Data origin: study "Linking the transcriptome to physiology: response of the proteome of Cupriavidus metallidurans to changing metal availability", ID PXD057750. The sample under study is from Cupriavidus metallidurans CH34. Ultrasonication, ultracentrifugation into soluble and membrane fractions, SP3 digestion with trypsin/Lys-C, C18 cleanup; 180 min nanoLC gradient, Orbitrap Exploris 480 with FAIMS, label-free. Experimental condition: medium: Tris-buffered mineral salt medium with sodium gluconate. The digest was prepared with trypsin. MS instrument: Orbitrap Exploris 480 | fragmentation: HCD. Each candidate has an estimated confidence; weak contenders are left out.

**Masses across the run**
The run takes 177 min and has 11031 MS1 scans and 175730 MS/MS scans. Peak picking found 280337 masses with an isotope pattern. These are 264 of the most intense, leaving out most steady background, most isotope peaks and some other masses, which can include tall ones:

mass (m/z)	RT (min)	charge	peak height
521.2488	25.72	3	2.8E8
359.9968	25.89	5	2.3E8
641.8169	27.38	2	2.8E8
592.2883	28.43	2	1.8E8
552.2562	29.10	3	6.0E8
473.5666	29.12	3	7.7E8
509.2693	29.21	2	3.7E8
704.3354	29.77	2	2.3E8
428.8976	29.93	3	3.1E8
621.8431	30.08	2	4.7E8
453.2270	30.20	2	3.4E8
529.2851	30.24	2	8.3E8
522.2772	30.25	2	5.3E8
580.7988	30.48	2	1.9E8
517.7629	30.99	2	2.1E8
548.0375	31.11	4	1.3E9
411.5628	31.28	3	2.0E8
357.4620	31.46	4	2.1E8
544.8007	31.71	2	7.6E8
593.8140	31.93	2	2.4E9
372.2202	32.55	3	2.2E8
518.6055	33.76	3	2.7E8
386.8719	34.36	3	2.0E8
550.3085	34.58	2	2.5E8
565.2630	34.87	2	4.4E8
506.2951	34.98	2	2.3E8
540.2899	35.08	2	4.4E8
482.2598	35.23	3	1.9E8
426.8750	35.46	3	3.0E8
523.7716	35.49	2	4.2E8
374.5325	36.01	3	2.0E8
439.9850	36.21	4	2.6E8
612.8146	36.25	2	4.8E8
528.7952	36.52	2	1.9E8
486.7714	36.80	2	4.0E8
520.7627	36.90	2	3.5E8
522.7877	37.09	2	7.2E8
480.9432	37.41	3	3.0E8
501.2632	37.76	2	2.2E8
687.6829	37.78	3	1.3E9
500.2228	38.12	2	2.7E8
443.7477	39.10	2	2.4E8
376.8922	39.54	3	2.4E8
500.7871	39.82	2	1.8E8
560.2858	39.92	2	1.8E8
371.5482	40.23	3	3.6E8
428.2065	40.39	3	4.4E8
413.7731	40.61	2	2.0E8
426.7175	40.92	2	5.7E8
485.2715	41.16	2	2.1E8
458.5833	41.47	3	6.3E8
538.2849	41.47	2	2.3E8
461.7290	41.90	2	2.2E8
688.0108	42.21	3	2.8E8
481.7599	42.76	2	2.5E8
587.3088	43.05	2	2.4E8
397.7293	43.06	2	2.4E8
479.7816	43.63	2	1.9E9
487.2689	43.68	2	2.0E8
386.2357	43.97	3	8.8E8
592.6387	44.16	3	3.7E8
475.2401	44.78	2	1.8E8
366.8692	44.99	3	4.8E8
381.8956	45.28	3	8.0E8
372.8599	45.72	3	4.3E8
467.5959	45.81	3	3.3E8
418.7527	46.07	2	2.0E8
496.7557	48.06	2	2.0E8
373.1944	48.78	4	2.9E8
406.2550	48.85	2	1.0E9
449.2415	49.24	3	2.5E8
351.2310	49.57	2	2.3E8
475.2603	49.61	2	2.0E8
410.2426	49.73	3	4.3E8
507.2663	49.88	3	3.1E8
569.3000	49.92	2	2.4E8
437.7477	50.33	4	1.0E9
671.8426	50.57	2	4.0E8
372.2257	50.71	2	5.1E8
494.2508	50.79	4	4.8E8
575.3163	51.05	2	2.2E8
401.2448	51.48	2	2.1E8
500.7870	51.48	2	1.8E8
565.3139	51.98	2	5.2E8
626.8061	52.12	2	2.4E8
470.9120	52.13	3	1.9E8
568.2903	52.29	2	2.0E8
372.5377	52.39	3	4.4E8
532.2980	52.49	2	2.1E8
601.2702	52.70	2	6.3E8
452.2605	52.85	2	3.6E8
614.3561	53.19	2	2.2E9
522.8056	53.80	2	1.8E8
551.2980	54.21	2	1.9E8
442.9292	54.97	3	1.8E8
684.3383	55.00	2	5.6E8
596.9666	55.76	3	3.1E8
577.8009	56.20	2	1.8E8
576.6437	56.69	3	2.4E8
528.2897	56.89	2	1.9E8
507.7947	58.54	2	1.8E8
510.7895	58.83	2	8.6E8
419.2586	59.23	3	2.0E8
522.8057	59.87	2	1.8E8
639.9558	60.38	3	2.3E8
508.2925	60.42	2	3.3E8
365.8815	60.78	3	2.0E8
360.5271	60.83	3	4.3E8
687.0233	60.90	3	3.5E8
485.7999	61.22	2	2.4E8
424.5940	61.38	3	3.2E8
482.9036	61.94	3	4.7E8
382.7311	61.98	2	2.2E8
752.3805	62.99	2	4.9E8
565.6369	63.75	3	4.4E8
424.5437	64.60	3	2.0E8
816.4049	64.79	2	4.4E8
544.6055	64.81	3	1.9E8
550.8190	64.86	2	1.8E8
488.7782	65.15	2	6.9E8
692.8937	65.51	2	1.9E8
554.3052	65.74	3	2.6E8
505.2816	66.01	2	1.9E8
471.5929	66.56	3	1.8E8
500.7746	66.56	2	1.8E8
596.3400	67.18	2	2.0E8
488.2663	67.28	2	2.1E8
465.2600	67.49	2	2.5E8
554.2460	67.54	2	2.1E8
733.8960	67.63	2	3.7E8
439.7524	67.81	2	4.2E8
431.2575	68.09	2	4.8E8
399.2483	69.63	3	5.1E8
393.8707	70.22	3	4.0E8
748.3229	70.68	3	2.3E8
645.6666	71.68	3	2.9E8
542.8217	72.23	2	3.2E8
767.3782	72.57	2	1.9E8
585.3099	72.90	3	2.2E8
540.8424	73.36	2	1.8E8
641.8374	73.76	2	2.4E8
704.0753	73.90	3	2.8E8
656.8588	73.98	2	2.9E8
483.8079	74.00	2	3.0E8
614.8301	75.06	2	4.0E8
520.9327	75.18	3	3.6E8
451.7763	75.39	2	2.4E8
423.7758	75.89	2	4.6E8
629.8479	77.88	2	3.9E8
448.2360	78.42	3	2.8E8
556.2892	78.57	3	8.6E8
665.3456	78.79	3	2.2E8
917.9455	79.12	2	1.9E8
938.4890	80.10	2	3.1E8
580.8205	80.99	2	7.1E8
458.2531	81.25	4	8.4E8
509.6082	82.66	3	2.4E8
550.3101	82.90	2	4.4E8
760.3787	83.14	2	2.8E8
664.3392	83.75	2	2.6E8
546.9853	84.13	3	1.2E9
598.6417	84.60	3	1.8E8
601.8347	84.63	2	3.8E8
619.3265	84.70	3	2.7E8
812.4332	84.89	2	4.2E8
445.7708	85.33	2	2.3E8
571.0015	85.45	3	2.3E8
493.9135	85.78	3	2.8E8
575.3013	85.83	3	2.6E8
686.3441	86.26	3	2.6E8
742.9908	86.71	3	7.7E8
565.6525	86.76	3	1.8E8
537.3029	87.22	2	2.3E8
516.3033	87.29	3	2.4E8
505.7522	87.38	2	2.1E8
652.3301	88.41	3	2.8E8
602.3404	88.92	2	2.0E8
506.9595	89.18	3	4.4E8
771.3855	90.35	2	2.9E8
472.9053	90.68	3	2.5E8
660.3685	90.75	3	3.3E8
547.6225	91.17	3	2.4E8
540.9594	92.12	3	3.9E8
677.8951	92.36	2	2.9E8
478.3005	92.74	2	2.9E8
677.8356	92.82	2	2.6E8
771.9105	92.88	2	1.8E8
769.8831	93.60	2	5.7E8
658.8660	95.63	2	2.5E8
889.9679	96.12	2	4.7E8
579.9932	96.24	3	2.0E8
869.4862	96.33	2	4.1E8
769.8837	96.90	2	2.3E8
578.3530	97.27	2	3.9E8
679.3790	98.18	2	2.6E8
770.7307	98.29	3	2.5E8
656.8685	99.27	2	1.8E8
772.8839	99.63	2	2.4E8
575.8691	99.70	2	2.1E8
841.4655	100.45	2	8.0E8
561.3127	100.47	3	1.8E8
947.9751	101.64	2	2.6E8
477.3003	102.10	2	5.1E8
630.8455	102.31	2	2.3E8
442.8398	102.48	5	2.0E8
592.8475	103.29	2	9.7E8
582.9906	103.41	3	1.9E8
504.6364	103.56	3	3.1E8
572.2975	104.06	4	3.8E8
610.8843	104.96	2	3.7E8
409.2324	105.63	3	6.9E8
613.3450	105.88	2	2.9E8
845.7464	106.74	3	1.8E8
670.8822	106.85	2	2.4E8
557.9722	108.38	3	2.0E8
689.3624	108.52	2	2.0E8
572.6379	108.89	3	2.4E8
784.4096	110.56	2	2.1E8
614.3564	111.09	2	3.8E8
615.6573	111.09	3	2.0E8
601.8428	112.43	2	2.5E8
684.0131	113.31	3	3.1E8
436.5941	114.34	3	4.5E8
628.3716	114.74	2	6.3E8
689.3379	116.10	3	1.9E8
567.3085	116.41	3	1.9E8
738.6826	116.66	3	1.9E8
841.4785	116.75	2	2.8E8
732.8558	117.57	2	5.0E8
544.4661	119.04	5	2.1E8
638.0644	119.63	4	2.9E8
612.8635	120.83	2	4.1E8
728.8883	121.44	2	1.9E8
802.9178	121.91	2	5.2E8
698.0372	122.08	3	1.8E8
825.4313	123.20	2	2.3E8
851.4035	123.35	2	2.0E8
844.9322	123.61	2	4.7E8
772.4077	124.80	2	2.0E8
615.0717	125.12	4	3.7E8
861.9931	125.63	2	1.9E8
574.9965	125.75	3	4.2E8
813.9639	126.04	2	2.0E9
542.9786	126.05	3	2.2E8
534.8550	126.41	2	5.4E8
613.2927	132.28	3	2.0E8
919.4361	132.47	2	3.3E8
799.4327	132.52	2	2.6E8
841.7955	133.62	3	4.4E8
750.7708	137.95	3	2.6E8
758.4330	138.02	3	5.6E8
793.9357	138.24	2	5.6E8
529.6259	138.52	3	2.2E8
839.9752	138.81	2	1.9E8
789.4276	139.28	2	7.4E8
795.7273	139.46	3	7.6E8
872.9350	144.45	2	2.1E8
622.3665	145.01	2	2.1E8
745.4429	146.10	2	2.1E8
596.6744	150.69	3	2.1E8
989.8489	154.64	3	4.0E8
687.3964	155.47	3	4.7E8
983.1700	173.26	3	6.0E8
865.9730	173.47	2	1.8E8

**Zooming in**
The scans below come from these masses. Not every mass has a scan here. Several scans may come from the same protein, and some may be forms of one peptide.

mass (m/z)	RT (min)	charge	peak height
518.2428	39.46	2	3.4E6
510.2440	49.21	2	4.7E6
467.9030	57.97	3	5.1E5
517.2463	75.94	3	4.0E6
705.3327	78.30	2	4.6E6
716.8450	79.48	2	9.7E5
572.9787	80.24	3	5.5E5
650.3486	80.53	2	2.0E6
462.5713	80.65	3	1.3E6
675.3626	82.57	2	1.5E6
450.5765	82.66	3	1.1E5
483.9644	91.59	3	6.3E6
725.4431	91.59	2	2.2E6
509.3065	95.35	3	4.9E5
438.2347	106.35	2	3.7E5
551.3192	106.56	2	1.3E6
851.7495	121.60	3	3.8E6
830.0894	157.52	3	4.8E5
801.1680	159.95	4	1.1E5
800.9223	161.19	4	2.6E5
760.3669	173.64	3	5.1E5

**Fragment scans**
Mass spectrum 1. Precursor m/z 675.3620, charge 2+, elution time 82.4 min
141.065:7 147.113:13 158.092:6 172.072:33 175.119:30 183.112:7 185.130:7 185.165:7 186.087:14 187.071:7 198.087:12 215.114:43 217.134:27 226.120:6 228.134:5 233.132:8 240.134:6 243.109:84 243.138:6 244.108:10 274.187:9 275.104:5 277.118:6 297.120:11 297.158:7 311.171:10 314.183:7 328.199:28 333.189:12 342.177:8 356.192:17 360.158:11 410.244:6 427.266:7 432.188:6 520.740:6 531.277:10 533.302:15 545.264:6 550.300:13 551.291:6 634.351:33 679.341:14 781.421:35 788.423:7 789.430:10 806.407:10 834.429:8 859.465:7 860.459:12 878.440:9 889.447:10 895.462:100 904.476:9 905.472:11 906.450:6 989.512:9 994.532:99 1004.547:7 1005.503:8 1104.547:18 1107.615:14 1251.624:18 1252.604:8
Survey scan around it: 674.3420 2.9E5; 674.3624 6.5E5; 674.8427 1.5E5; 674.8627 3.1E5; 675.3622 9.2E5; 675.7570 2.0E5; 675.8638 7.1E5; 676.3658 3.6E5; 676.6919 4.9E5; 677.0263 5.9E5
Possible peptides: {"GGGAIVNFTSISAR": "99%"}
Protein: Short chain dehydrogenase/reductase (Rmet_3320, Q1LI34)
Interpreted peaks: 175.119 -> y1, 333.189 -> y3, 533.302 -> y5, 634.351 -> y6, 781.421 -> y7, 895.462 -> y8, 994.532 -> y9, 1107.615 -> y10, 172.072 -> b3, 243.109 -> b4, 356.192 -> b5, 158.092 -> y1-NH3, 878.440 -> y8-NH3, 551.291 -> b7-H2O, 215.114 -> a4, 328.199 -> a5, 185.130 -> internal AI, 186.087 -> internal GGA

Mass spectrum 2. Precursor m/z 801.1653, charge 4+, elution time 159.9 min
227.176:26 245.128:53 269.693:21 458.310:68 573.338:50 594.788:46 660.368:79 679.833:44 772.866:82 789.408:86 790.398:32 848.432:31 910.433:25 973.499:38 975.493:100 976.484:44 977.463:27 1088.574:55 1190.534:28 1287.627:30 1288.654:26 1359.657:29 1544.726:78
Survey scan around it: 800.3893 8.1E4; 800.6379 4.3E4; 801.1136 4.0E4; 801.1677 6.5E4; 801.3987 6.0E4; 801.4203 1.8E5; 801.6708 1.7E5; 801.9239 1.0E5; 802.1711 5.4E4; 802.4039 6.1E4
Possible peptides: {"LIPVIEDFRDTDVAGEPFVLWESN[+0.9840]AIVR": "90%"}
Protein: Glutathione S-transferase (h, Q1LKD5)
Interpreted peaks: 458.310 -> y4, 573.338 -> y5, 660.368 -> y6, 789.408 -> y7, 975.493 -> y8, 1088.574 -> y9, 227.176 -> b2, 245.128 -> internal PF

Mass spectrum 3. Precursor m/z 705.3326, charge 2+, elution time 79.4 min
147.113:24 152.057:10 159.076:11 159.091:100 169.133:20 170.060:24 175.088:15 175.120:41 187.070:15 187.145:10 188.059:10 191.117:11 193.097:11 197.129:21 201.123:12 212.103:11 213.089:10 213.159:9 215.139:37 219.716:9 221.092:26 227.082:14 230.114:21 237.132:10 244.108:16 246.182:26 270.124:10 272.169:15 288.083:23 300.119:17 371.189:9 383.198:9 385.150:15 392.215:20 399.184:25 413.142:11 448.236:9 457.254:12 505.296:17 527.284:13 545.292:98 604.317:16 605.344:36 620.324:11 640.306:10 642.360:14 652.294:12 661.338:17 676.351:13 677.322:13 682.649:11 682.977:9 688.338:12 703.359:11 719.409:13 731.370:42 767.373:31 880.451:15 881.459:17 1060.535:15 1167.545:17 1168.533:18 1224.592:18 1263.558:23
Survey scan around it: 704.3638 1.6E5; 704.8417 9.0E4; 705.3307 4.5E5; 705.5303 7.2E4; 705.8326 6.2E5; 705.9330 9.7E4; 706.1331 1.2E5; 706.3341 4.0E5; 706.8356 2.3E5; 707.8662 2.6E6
Possible peptides: {"YGEDTLWPSDVK": "99%"}
Protein: Glutathione S-transferase (h, Q1LKD5)
Interpreted peaks: 147.113 -> y1, 246.182 -> y2, 448.236 -> y4, 545.292 -> y5, 731.370 -> y6, 1060.535 -> y9, 221.092 -> b2, 1263.558 -> b11, 527.284 -> y5-H2O, 193.097 -> a2, 300.119 -> internal PSD, 399.184 -> internal PSDV, 159.091 -> immonium W

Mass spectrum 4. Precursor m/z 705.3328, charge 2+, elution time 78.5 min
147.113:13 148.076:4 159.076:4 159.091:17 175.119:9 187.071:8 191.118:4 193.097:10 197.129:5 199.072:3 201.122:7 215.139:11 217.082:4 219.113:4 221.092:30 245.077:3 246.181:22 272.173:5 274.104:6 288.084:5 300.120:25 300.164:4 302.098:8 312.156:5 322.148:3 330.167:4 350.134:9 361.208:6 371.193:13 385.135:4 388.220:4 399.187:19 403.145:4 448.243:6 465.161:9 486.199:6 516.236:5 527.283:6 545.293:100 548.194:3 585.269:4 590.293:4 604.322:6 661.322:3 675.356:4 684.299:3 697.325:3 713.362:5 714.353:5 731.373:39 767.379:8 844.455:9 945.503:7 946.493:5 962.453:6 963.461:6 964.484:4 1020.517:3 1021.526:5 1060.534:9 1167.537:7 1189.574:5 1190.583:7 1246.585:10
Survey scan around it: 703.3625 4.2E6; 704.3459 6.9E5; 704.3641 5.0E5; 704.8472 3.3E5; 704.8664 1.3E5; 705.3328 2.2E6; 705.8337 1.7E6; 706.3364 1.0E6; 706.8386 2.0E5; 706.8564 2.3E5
The same precursor as scan 3. The peaks in common include that scan's b2, y1, y2, y4, y5, y6 and y9.
Possible peptides: {"YGEDTLWPSDVK": "99%"}
Protein: Glutathione S-transferase (h, Q1LKD5)
Interpreted peaks: 147.113 -> y1, 246.181 -> y2, 361.208 -> y3, 448.243 -> y4, 545.293 -> y5, 731.373 -> y6, 844.455 -> y7, 945.503 -> y8, 1060.534 -> y9, 1189.574 -> y10, 1246.585 -> y11, 221.092 -> b2, 350.134 -> b3, 465.161 -> b4, 527.283 -> y5-H2O, 713.362 -> y6-H2O, 548.194 -> b5-H2O, 193.097 -> a2, 159.076 -> internal GE-CO, 187.071 -> internal GE, 197.129 -> internal TL-H2O, 199.072 -> internal DT-H2O, 215.139 -> internal TL, 217.082 -> internal DT, 245.077 -> internal ED, 300.120 -> internal PSD, 302.098 -> internal GED, 312.156 -> internal DTL-H2O, 330.167 -> internal DTL, 399.187 -> internal PSDV, 403.145 -> internal GEDT, 486.199 -> internal WPSD, 159.091 -> immonium W, 1190.583 -> y10 M+1

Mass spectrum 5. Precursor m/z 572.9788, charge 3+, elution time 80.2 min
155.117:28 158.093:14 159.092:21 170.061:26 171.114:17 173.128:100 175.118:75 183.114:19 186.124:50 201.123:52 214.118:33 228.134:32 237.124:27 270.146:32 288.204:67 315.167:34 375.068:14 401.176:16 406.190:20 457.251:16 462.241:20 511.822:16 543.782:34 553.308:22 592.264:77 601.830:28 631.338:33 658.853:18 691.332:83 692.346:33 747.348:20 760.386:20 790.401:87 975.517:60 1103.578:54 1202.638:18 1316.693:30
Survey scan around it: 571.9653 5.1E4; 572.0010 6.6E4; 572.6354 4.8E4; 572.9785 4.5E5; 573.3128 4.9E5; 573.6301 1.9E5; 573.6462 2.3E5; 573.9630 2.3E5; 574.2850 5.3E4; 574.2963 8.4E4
Possible peptides: {"LSSINVQK[+57.0215]VVWC[+57.0215]AR": "90%"}
Protein: Glutathione S-transferase (h, Q1LKD5)
Interpreted peaks: 175.118 -> y1, 406.190 -> y3, 592.264 -> y4, 691.332 -> y5, 790.401 -> y6, 975.517 -> y7, 1103.578 -> y8, 1202.638 -> y9, 601.830 -> y9^2, 1316.693 -> y10, 658.853 -> y10^2, 201.123 -> b2, 158.093 -> y1-NH3, 543.782 -> y8-NH3^2, 183.114 -> b2-H2O, 270.146 -> b3-H2O, 173.128 -> a2, 186.124 -> internal NV-CO, 214.118 -> internal NV, 228.134 -> internal IN, 315.167 -> internal SIN, 159.092 -> immonium W

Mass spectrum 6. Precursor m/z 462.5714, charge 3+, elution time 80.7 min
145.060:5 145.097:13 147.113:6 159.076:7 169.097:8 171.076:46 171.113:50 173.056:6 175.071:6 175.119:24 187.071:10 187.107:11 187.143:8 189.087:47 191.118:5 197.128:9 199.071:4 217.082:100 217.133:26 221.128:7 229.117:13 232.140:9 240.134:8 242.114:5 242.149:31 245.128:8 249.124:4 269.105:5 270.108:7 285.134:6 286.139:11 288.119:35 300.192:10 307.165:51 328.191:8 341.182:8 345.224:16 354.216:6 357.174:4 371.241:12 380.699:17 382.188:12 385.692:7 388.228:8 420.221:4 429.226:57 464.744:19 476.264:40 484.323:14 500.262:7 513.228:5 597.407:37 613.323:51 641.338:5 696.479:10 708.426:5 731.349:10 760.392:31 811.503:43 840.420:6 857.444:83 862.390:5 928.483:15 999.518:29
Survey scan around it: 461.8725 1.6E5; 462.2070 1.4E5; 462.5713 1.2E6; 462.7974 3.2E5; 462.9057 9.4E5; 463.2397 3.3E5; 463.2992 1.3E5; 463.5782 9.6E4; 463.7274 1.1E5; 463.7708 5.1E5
Possible peptides: {"TDAVAAPFHMLGR": "99%"}
Protein: Short chain dehydrogenase/reductase (Rmet_3320, Q1LI34)
Interpreted peaks: 175.119 -> y1, 232.140 -> y2, 345.224 -> y3, 476.264 -> y4, 613.323 -> y5, 307.165 -> y5^2, 760.392 -> y6, 380.699 -> y6^2, 857.444 -> y7, 429.226 -> y7^2, 928.483 -> y8, 464.744 -> y8^2, 999.518 -> y9, 500.262 -> y9^2, 217.082 -> b2, 288.119 -> b3, 840.420 -> y7-NH3, 199.071 -> b2-H2O, 270.108 -> b3-H2O, 189.087 -> a2, 159.076 -> internal DA-CO, 169.097 -> internal AP, 171.113 -> internal AV, 187.071 -> internal DA, 217.133 -> internal PF-CO, 240.134 -> internal AAP, 242.149 -> internal AVA, 245.128 -> internal PF, 269.105 -> internal HM, 285.134 -> internal FH, 286.139 -> internal DAV, 357.174 -> internal DAVA, 382.188 -> internal PFH, 513.228 -> internal PFHM

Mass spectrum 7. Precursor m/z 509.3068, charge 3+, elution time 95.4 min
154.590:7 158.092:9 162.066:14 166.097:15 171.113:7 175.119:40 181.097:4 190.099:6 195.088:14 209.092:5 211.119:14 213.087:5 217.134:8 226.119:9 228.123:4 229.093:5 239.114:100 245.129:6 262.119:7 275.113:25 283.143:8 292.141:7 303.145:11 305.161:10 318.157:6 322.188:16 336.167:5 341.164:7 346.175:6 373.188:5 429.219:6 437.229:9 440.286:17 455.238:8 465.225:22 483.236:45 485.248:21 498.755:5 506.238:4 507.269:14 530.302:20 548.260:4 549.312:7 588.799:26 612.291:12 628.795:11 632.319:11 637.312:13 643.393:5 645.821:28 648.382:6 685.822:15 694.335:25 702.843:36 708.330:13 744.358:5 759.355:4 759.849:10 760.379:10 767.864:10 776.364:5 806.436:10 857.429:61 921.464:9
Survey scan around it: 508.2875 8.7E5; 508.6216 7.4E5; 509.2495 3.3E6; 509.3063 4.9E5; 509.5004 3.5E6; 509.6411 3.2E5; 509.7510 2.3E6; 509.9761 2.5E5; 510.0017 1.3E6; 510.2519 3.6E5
Possible peptides: {"VAIVTGGATLIGAGVAR": "50%"}
Protein: Short chain dehydrogenase/reductase (Rmet_3320, Q1LI34), if the peptide is right
Interpreted peaks: 175.119 -> y1, 530.302 -> y6, 643.393 -> y7, 171.113 -> b2, 158.092 -> y1-NH3

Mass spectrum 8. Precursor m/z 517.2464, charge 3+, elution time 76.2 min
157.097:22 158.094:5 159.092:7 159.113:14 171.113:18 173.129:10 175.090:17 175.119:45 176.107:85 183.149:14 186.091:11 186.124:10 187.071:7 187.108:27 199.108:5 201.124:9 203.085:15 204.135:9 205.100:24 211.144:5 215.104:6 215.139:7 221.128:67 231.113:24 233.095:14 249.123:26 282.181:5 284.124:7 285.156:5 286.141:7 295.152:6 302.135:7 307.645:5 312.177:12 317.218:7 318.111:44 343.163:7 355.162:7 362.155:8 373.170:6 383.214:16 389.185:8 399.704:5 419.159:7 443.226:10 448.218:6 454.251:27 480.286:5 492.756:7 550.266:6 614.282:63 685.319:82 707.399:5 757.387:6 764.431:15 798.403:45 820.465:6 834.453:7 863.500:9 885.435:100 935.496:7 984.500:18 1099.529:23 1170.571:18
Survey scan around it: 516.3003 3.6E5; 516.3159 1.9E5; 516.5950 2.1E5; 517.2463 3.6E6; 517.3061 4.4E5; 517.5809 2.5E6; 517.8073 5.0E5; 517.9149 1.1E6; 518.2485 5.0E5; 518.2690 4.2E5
Possible peptides: {"FTMADVSLAC[+57.0215]AAHR": "99%"}
Protein: Glutathione S-transferase (h, Q1LKD5)
Interpreted peaks: 175.119 -> y1, 312.177 -> y2, 383.214 -> y3, 454.251 -> y4, 614.282 -> y5, 307.645 -> y5^2, 685.319 -> y6, 343.163 -> y6^2, 798.403 -> y7, 399.704 -> y7^2, 885.435 -> y8, 443.226 -> y8^2, 984.500 -> y9, 492.756 -> y9^2, 1099.529 -> y10, 550.266 -> y10^2, 1170.571 -> y11, 249.123 -> b2, 158.094 -> y1-NH3, 295.152 -> y2-NH3, 231.113 -> b2-H2O, 362.155 -> b3-H2O, 221.128 -> a2, 159.113 -> internal VS-CO, 173.129 -> internal SL-CO, 175.090 -> internal MA-CO, 187.071 -> internal AD, 187.108 -> internal VS, 201.124 -> internal SL, 203.085 -> internal MA, 205.100 -> internal TM-CO, 215.104 -> internal DV, 233.095 -> internal TM, 284.124 -> internal DVS-H2O, 286.141 -> internal ADV, 302.135 -> internal DVS, 318.111 -> internal MAD, 373.170 -> internal ADVS, 419.159 -> internal TMAD

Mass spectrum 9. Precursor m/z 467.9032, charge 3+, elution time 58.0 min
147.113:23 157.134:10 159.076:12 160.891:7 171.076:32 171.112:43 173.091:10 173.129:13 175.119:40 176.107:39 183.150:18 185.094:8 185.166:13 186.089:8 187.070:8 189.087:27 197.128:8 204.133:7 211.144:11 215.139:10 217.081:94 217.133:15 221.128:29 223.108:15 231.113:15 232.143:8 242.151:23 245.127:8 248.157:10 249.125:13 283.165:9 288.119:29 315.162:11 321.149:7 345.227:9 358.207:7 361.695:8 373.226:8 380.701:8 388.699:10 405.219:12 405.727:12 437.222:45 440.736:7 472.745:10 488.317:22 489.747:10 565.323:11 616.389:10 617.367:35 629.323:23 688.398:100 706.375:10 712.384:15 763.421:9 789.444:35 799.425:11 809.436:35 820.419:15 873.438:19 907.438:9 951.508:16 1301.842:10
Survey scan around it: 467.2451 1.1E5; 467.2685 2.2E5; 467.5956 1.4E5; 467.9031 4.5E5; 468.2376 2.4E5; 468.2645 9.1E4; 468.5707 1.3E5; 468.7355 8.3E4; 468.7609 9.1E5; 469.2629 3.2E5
Against scan 6, this peptide measures about 16.00 Da heavier. Recurring here: scan 6's b2, b3, y1, y2 and y3. Shifted by that mass, divided by the ion's charge: that scan's y5 to 629.323, y5^2 to 315.162, y6^2 to 388.699, y7 to 873.438, y7^2 to 437.222.
Possible peptides: {"TDAVAAPFHM[+15.9949]LGR": "99%"}
Protein: Short chain dehydrogenase/reductase (Rmet_3320, Q1LI34)
Interpreted peaks: 175.119 -> y1, 232.143 -> y2, 345.227 -> y3, 629.323 -> y5, 315.162 -> y5^2, 388.699 -> y6^2, 873.438 -> y7, 437.222 -> y7^2, 472.745 -> y8^2, 217.081 -> b2, 288.119 -> b3, 565.323 -> y5-CH4SO, 283.165 -> y5-CH4SO^2, 712.384 -> y6-CH4SO, 809.436 -> y7-CH4SO, 189.087 -> a2, 242.151 -> internal AVA

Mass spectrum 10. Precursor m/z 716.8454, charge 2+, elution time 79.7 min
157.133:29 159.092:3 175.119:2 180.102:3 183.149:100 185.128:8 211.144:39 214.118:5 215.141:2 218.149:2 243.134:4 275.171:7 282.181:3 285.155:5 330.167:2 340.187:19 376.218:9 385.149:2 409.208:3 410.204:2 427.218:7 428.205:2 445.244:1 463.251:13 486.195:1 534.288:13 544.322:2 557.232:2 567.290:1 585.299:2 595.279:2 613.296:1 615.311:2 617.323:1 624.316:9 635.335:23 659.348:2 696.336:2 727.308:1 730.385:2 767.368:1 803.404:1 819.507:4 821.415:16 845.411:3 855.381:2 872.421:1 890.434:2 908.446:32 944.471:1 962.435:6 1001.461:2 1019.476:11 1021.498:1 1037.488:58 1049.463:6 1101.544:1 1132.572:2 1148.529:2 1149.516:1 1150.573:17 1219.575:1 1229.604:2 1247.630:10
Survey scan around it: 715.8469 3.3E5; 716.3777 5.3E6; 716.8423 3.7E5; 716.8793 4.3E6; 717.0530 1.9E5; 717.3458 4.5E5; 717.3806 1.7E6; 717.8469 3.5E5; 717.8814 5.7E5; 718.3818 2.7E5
Possible peptides: {"VNAVSPGWTWC[+57.0215]R": "90%"}
Protein: Short chain dehydrogenase/reductase (Rmet_3320, Q1LI34)
Interpreted peaks: 175.119 -> y1, 962.435 -> y7, 1049.463 -> y8, 1148.529 -> y9, 1219.575 -> y10, 214.118 -> b2, 285.155 -> b3, 159.092 -> immonium W

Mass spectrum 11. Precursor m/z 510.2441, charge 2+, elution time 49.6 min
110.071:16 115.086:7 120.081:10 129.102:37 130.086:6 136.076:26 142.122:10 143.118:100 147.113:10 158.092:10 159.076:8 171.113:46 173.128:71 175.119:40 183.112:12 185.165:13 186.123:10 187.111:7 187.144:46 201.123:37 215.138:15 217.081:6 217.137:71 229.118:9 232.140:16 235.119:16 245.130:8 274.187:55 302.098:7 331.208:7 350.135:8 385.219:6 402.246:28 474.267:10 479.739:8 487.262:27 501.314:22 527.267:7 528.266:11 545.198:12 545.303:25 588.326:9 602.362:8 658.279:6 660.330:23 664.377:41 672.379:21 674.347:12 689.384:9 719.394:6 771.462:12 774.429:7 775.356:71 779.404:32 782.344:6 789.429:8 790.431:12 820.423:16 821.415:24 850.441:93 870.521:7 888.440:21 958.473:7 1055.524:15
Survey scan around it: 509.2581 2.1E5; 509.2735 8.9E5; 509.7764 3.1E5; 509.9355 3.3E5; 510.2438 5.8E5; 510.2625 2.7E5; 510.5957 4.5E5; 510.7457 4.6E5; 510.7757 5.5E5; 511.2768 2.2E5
Possible peptides: {"MLDDALEGR": "99%"}
Protein: Glutathione S-transferase (h, Q1LKD5)
Interpreted peaks: 175.119 -> y1, 232.140 -> y2, 474.267 -> y4, 545.303 -> y5, 660.330 -> y6, 775.356 -> y7, 888.440 -> y8, 245.130 -> b2, 158.092 -> y1-NH3, 217.137 -> a2, 302.098 -> internal DDA
Likely also present: AVADYVAGVR, 2+, precursor 510.78. Ions: 171.113 -> b2, 274.187 -> y2, 331.208 -> y3, 402.246 -> y4, 501.314 -> y5, 664.377 -> y6, 779.404 -> y7, 850.441 -> y8

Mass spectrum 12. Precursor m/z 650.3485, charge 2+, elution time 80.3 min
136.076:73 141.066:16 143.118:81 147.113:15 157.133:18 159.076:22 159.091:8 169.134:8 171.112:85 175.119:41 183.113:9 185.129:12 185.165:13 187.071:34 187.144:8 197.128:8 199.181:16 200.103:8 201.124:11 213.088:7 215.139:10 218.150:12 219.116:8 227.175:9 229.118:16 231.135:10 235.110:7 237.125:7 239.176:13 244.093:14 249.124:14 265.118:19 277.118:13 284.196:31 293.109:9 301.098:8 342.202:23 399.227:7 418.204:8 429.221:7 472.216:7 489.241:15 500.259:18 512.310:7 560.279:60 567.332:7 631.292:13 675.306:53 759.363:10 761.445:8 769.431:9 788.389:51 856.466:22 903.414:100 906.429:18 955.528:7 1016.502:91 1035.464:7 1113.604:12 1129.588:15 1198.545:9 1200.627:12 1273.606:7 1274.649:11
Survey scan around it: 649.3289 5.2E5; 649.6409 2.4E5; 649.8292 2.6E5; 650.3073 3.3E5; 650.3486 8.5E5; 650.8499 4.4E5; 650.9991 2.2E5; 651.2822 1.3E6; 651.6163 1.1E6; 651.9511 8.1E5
Possible peptides: {"VAILDIDAAGGER": "99%"}
Protein: Short chain dehydrogenase/reductase (Rmet_3320, Q1LI34)
Interpreted peaks: 175.119 -> y1, 418.204 -> y4, 489.241 -> y5, 560.279 -> y6, 675.306 -> y7, 788.389 -> y8, 903.414 -> y9, 1016.502 -> y10, 1129.588 -> y11, 1200.627 -> y12, 171.112 -> b2, 284.196 -> b3, 512.310 -> b5, 472.216 -> y5-NH3, 143.118 -> a2, 157.133 -> internal AI-CO, 185.129 -> internal AI, 199.181 -> internal IL-CO, 200.103 -> internal AAG, 201.124 -> internal LD-CO, 227.175 -> internal IL, 229.118 -> internal LD, 244.093 -> internal GGE, 342.202 -> internal ILD
Likely also present: GEADGMIC[+57.0215]GTVSTTAAHLR, 3+, precursor 649.64. Ions: 187.071 -> b2, 567.332 -> y5, 769.431 -> y7, 856.466 -> y8, 955.528 -> y9, 1113.604 -> y11

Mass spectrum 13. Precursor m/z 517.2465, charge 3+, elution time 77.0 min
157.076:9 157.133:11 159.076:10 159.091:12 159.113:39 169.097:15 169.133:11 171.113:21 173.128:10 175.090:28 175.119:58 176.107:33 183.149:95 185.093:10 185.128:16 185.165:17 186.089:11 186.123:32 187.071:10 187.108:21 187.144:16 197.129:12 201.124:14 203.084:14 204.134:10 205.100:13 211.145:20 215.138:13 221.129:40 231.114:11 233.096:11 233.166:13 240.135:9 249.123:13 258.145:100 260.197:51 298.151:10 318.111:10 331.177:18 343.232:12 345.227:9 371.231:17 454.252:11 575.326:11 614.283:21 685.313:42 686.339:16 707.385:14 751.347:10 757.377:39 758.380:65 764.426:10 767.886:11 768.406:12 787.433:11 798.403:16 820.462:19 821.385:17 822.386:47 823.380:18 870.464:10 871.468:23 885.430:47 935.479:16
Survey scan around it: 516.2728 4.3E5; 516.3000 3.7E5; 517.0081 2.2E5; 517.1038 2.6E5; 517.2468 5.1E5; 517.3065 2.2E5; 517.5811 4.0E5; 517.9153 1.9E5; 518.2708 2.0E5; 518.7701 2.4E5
The same precursor as scan 8. The peaks in common include scan 8's b2, y1, y4, y5, y6, y7 and y8.
Possible peptides: {"FTMADVSLAC[+57.0215]AAHR": "99%"}
Protein: Glutathione S-transferase (h, Q1LKD5)
Interpreted peaks: 175.119 -> y1, 454.252 -> y4, 614.283 -> y5, 685.313 -> y6, 798.403 -> y7, 885.430 -> y8, 249.123 -> b2, 231.114 -> b2-H2O, 221.129 -> a2

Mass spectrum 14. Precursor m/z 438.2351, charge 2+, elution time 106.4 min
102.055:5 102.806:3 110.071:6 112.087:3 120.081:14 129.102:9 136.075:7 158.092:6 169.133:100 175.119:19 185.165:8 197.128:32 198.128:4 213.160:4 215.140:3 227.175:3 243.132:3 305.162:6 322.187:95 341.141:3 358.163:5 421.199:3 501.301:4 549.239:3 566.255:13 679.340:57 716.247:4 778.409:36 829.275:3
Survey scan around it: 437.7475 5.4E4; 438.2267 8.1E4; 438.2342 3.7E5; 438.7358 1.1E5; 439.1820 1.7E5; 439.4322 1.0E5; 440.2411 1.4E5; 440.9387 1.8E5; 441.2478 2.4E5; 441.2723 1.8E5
Possible peptides: {"PVIEDFR": "99%"}
Protein: Glutathione S-transferase (h, Q1LKD5)
Interpreted peaks: 175.119 -> y1, 322.187 -> y2, 566.255 -> y4, 679.340 -> y5, 778.409 -> y6, 197.128 -> b2, 158.092 -> y1-NH3, 305.162 -> y2-NH3, 169.133 -> a2, 185.165 -> internal VI-CO, 213.160 -> internal VI, 215.140 -> internal IE-CO, 243.132 -> internal IE, 358.163 -> internal IED, 102.055 -> immonium E, 112.087 -> immonium R-NH3, 120.081 -> immonium F

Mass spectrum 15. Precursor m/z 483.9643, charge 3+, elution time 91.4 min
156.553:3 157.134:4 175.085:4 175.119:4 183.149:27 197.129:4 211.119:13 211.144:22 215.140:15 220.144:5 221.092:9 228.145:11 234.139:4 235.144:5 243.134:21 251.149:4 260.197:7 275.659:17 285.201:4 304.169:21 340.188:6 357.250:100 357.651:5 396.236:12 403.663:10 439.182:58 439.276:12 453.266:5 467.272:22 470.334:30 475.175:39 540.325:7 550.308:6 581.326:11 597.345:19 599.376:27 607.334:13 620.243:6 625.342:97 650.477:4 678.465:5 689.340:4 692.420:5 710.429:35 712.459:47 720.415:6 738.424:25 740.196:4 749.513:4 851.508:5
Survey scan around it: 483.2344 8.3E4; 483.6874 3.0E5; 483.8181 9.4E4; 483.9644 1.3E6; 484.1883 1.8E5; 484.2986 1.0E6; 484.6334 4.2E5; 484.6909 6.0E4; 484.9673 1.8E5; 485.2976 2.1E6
Possible peptides: {"ARPAATGILELPLK": "99%"}
Protein: Glutathione S-transferase (h, Q1LKD5)
Interpreted peaks: 260.197 -> y2, 357.250 -> y3, 470.334 -> y4, 599.376 -> y5, 712.459 -> y6, 228.145 -> b2, 396.236 -> b4, 467.272 -> b5, 234.139 -> b5^2, 625.342 -> b7, 738.424 -> b8, 851.508 -> b9, 211.119 -> b2-NH3, 550.308 -> b6-H2O, 275.659 -> b6-H2O^2, 607.334 -> b7-H2O, 304.169 -> b7-H2O^2, 720.415 -> b8-H2O, 439.276 -> a5, 597.345 -> a7, 710.429 -> a8, 183.149 -> internal LP-CO, 211.144 -> internal LP, 215.140 -> internal LE-CO, 243.134 -> internal LE, 340.188 -> internal ELP

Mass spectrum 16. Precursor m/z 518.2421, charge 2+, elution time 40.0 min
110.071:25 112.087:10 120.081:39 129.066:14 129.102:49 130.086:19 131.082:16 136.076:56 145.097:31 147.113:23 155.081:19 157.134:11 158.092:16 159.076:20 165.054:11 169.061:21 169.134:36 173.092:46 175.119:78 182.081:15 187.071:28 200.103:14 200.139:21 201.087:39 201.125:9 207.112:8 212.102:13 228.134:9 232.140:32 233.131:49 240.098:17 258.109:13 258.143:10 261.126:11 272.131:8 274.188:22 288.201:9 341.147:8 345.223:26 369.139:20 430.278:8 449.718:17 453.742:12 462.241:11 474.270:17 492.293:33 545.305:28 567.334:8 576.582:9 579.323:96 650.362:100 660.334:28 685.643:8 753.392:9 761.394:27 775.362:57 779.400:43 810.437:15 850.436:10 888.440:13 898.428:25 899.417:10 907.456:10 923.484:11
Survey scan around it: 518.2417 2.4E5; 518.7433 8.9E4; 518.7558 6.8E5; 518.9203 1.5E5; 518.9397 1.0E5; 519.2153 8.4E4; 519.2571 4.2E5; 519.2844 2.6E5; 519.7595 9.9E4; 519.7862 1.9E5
Compared with scan 11, this peptide measures about 16.00 Da heavier. Shared peaks include scan 11's y1, y2, y4, y5, y6, y7 and y8. Shifted by that mass: scan 11's b2 to 261.126.
Possible peptides: {"M[+15.9949]LDDALEGR": "98%"}
Protein: Glutathione S-transferase (h, Q1LKD5)
Interpreted peaks: 175.119 -> y1, 232.140 -> y2, 474.270 -> y4, 545.305 -> y5, 660.334 -> y6, 775.362 -> y7, 888.440 -> y8, 261.126 -> b2, 158.092 -> y1-NH3, 233.131 -> a2, 112.087 -> immonium R-NH3
Likely also present: EGAEASFAVR, 2+, precursor 518.76. Ions: 187.071 -> b2, 258.109 -> b3, 274.188 -> y2, 345.223 -> y3, 492.293 -> y4, 579.323 -> y5, 650.362 -> y6, 779.400 -> y7

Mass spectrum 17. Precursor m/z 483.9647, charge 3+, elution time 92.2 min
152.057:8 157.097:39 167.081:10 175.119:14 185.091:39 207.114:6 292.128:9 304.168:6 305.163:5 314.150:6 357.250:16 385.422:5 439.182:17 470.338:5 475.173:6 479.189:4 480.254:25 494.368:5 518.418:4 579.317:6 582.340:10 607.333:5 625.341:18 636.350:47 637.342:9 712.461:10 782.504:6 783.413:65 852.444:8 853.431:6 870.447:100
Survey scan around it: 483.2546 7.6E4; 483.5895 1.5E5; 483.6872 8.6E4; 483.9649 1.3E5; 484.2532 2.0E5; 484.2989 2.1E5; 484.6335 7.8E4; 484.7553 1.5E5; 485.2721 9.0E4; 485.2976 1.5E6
Same precursor as scan 15. Shared peaks include scan 15's b7, y3, y4 and y6.
Possible peptides: {"ARPAATGILELPLK": "90%"}
Protein: Glutathione S-transferase (h, Q1LKD5)
Interpreted peaks: 357.250 -> y3, 470.338 -> y4, 712.461 -> y6, 625.341 -> b7, 582.340 -> y5-NH3, 607.333 -> b7-H2O, 304.168 -> b7-H2O^2

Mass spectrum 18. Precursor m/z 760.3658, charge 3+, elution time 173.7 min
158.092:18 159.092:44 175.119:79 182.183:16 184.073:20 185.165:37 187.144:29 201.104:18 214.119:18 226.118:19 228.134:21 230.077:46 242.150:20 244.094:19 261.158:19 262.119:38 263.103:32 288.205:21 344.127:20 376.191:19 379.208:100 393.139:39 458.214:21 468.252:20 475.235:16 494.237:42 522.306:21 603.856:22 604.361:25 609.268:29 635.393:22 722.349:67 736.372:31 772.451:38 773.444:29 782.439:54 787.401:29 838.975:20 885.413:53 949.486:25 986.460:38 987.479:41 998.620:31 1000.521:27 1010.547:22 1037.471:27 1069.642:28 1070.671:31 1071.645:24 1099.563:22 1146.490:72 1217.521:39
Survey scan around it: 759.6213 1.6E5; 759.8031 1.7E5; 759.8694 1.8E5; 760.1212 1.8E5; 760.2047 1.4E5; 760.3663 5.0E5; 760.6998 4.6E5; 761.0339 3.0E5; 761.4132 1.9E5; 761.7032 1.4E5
Possible peptides: {"FGGVDFLVNLAC[+57.0215]TYLDDGFR": "99%"}
Protein: Short chain dehydrogenase/reductase (Rmet_3320, Q1LI34)
Interpreted peaks: 175.119 -> y1, 379.208 -> y3, 494.237 -> y4, 609.268 -> y5, 722.349 -> y6, 885.413 -> y7, 986.460 -> y8, 1146.490 -> y9, 1217.521 -> y10, 262.119 -> b3, 736.372 -> b7, 949.486 -> b9, 158.092 -> y1-NH3, 214.119 -> internal GGV
Likely also present: NDYWM[+15.9949]PMDQYIGGIEHAILHLLYAR, 4+, precursor 759.62. Ions: 230.077 -> b2, 393.139 -> b3, 522.306 -> y4, 635.393 -> y5, 772.451 -> y6, 998.620 -> y8

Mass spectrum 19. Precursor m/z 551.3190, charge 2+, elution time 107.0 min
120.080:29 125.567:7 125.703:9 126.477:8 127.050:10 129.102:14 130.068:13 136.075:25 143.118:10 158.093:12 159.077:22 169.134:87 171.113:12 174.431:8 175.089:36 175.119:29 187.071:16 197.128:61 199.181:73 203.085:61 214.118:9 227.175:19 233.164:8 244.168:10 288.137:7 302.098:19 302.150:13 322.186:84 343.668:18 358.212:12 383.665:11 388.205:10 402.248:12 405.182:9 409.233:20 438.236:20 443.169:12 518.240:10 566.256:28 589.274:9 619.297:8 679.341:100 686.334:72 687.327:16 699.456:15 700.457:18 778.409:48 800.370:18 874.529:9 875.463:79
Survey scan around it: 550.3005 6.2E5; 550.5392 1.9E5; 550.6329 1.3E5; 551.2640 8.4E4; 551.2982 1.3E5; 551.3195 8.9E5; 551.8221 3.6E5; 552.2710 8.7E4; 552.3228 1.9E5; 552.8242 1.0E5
Compared with scan 14, the neutral mass is about 226.17 Da heavier. Recurring here: that scan's y1, y2, y4, y5 and y6.
Possible peptides: {"LIPVIEDFR": "99%"}
Protein: Glutathione S-transferase (h, Q1LKD5)
Interpreted peaks: 175.119 -> y1, 322.186 -> y2, 566.256 -> y4, 679.341 -> y5, 778.409 -> y6, 875.463 -> y7, 438.236 -> y7^2, 227.175 -> b2, 158.093 -> y1-NH3, 199.181 -> a2, 169.134 -> internal PV-CO, 197.128 -> internal PV, 120.080 -> immonium F

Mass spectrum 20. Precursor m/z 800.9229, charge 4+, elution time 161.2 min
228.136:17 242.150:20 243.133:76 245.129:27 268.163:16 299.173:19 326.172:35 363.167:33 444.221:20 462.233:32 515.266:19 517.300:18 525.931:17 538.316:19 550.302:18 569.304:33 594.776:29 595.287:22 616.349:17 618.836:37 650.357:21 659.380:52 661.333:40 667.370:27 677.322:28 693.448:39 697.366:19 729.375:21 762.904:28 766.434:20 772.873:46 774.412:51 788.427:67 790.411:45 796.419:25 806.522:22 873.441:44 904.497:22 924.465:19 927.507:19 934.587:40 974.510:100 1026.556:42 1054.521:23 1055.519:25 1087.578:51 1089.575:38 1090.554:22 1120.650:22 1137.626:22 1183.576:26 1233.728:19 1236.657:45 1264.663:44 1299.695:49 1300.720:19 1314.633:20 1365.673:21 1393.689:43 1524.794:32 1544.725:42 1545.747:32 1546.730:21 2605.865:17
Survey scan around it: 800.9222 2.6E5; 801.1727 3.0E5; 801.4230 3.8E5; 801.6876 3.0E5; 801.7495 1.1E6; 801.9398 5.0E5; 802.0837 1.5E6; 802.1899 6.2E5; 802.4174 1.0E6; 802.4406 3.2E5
Possible peptides: {"LIPVIEDFRDTDVAGEPFVLWESNAIVR": "90%"}
Protein: Glutathione S-transferase (h, Q1LKD5)
Interpreted peaks: 659.380 -> y6, 788.427 -> y7, 974.510 -> y8, 1087.578 -> y9, 667.370 -> y11^2, 927.507 -> b8, 1299.695 -> b11, 650.357 -> b11^2, 796.419 -> prec-H2O^4, 228.136 -> internal VAG, 299.173 -> internal NAI
Likely also present: VRLPQVLQWLGAQDAAGTPIDALC[+57.0215]LQELK, 4+, precursor 801.69. Ions: 517.300 -> y4, 790.411 -> y6, 806.522 -> b7, 934.587 -> b8

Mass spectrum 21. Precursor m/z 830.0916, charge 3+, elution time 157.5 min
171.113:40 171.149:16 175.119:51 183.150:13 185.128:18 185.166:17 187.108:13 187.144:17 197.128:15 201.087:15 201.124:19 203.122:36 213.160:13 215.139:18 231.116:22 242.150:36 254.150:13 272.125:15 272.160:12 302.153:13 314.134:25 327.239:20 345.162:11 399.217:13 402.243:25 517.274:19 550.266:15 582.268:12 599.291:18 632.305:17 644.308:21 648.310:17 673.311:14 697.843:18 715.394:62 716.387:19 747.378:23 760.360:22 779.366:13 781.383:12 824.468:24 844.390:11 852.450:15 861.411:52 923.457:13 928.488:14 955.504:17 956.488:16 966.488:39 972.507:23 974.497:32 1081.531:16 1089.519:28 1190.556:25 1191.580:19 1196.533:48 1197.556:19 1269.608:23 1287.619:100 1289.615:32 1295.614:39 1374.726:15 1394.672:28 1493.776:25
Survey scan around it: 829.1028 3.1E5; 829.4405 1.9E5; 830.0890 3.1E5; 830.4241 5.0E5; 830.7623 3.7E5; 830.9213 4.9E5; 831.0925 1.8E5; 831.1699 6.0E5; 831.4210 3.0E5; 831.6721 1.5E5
Possible peptides: {"VAALLGPMAMFVPTDITQDDQVR": "99%"}
Protein: Short chain dehydrogenase/reductase (Rmet_3320, Q1LI34)
Interpreted peaks: 175.119 -> y1, 402.243 -> y3, 517.274 -> y4, 632.305 -> y5, 760.360 -> y6, 861.411 -> y7, 974.497 -> y8, 1089.519 -> y9, 1190.556 -> y10, 1287.619 -> y11, 644.308 -> y11^2, 171.113 -> b2, 242.150 -> b3, 824.468 -> b9, 955.504 -> b10, 844.390 -> y7-NH3, 956.488 -> y8-H2O, 1269.608 -> y11-H2O, 314.134 -> internal PTD
Likely also present: VMAAAEAEALANNWAVTIVVVDDGGHPLAMQR, 4+, precursor 830.67. Ions: 231.116 -> b2, 302.153 -> b3, 715.394 -> y6, 852.450 -> y7, 1295.614 -> y12

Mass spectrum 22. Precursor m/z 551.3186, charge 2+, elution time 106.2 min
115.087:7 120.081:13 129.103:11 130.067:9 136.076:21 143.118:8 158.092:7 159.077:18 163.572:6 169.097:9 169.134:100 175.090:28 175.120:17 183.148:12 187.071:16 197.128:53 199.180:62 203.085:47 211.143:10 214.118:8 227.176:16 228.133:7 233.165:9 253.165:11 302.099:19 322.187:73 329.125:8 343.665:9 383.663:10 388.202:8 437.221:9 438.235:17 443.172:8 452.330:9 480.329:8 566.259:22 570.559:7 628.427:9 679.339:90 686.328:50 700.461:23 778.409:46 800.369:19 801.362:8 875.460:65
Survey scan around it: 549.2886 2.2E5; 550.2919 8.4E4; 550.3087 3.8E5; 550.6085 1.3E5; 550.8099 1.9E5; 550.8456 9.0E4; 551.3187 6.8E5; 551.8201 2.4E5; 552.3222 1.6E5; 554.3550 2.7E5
Same precursor as scan 19. Recurring here: that scan's b2, y1, y2, y4, y5, y6, y7 and y7^2.
Possible peptides: {"LIPVIEDFR": "99%"}
Protein: Glutathione S-transferase (h, Q1LKD5)
Interpreted peaks: 175.120 -> y1, 322.187 -> y2, 437.221 -> y3, 566.259 -> y4, 679.339 -> y5, 778.409 -> y6, 875.460 -> y7, 438.235 -> y7^2, 227.176 -> b2, 158.092 -> y1-NH3, 199.180 -> a2, 169.134 -> internal PV-CO, 183.148 -> internal IP-CO, 197.128 -> internal PV, 211.143 -> internal IP, 120.081 -> immonium F

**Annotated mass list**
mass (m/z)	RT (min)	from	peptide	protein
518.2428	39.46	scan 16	M[+15.9949]LDDALEGR	h
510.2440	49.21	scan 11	MLDDALEGR	h
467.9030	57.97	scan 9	TDAVAAPFHM[+15.9949]LGR	Short chain dehydrogenase/reductase (Q1LI34)
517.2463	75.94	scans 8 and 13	FTMADVSLAC[+57.0215]AAHR	h
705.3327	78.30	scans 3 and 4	YGEDTLWPSDVK	h
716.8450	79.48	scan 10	VNAVSPGWTWC[+57.0215]R	Short chain dehydrogenase/reductase (Q1LI34)
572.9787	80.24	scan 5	LSSINVQK[+57.0215]VVWC[+57.0215]AR	h
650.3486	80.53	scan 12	VAILDIDAAGGER	Short chain dehydrogenase/reductase (Q1LI34)
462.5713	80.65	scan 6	TDAVAAPFHMLGR	Short chain dehydrogenase/reductase (Q1LI34)
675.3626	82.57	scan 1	GGGAIVNFTSISAR	Short chain dehydrogenase/reductase (Q1LI34)
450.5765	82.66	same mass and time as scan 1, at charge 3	GGGAIVNFTSISAR	Short chain dehydrogenase/reductase (Q1LI34)
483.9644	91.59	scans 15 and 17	ARPAATGILELPLK	h
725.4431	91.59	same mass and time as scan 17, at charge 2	ARPAATGILELPLK	h
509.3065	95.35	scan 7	VAIVTGGATLIGAGVAR (only a guess)	Short chain dehydrogenase/reductase (Q1LI34), if the peptide is right
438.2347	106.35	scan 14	PVIEDFR	h
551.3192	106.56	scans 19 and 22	LIPVIEDFR	h
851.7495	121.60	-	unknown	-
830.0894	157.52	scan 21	VAALLGPMAMFVPTDITQDDQVR	Short chain dehydrogenase/reductase (Q1LI34)
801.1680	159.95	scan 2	LIPVIEDFRDTDVAGEPFVLWESN[+0.9840]AIVR	h
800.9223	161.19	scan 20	LIPVIEDFRDTDVAGEPFVLWESNAIVR	h
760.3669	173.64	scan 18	FGGVDFLVNLAC[+57.0215]TYLDDGFR	Short chain dehydrogenase/reductase (Q1LI34)

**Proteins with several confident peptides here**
- Scans 1, 6, 9, 10, 12, 18 and 21: 6 peptides of Short chain dehydrogenase/reductase (Rmet_3320, Q1LI34). These scans cover residues 33-68, 78-97, 129-142, 176-187 and 200-212 of its 262 residues. Scan 7 may belong here too.
- Scans 2, 3, 4, 5, 8, 11, 13, 14, 15, 16, 17, 19, 20 and 22: 8 peptides of Glutathione S-transferase (h, Q1LKD5). These scans cover residues 8-21, 52-79, 85-96, 149-157, 165-178 and 201-214 of its 214 residues.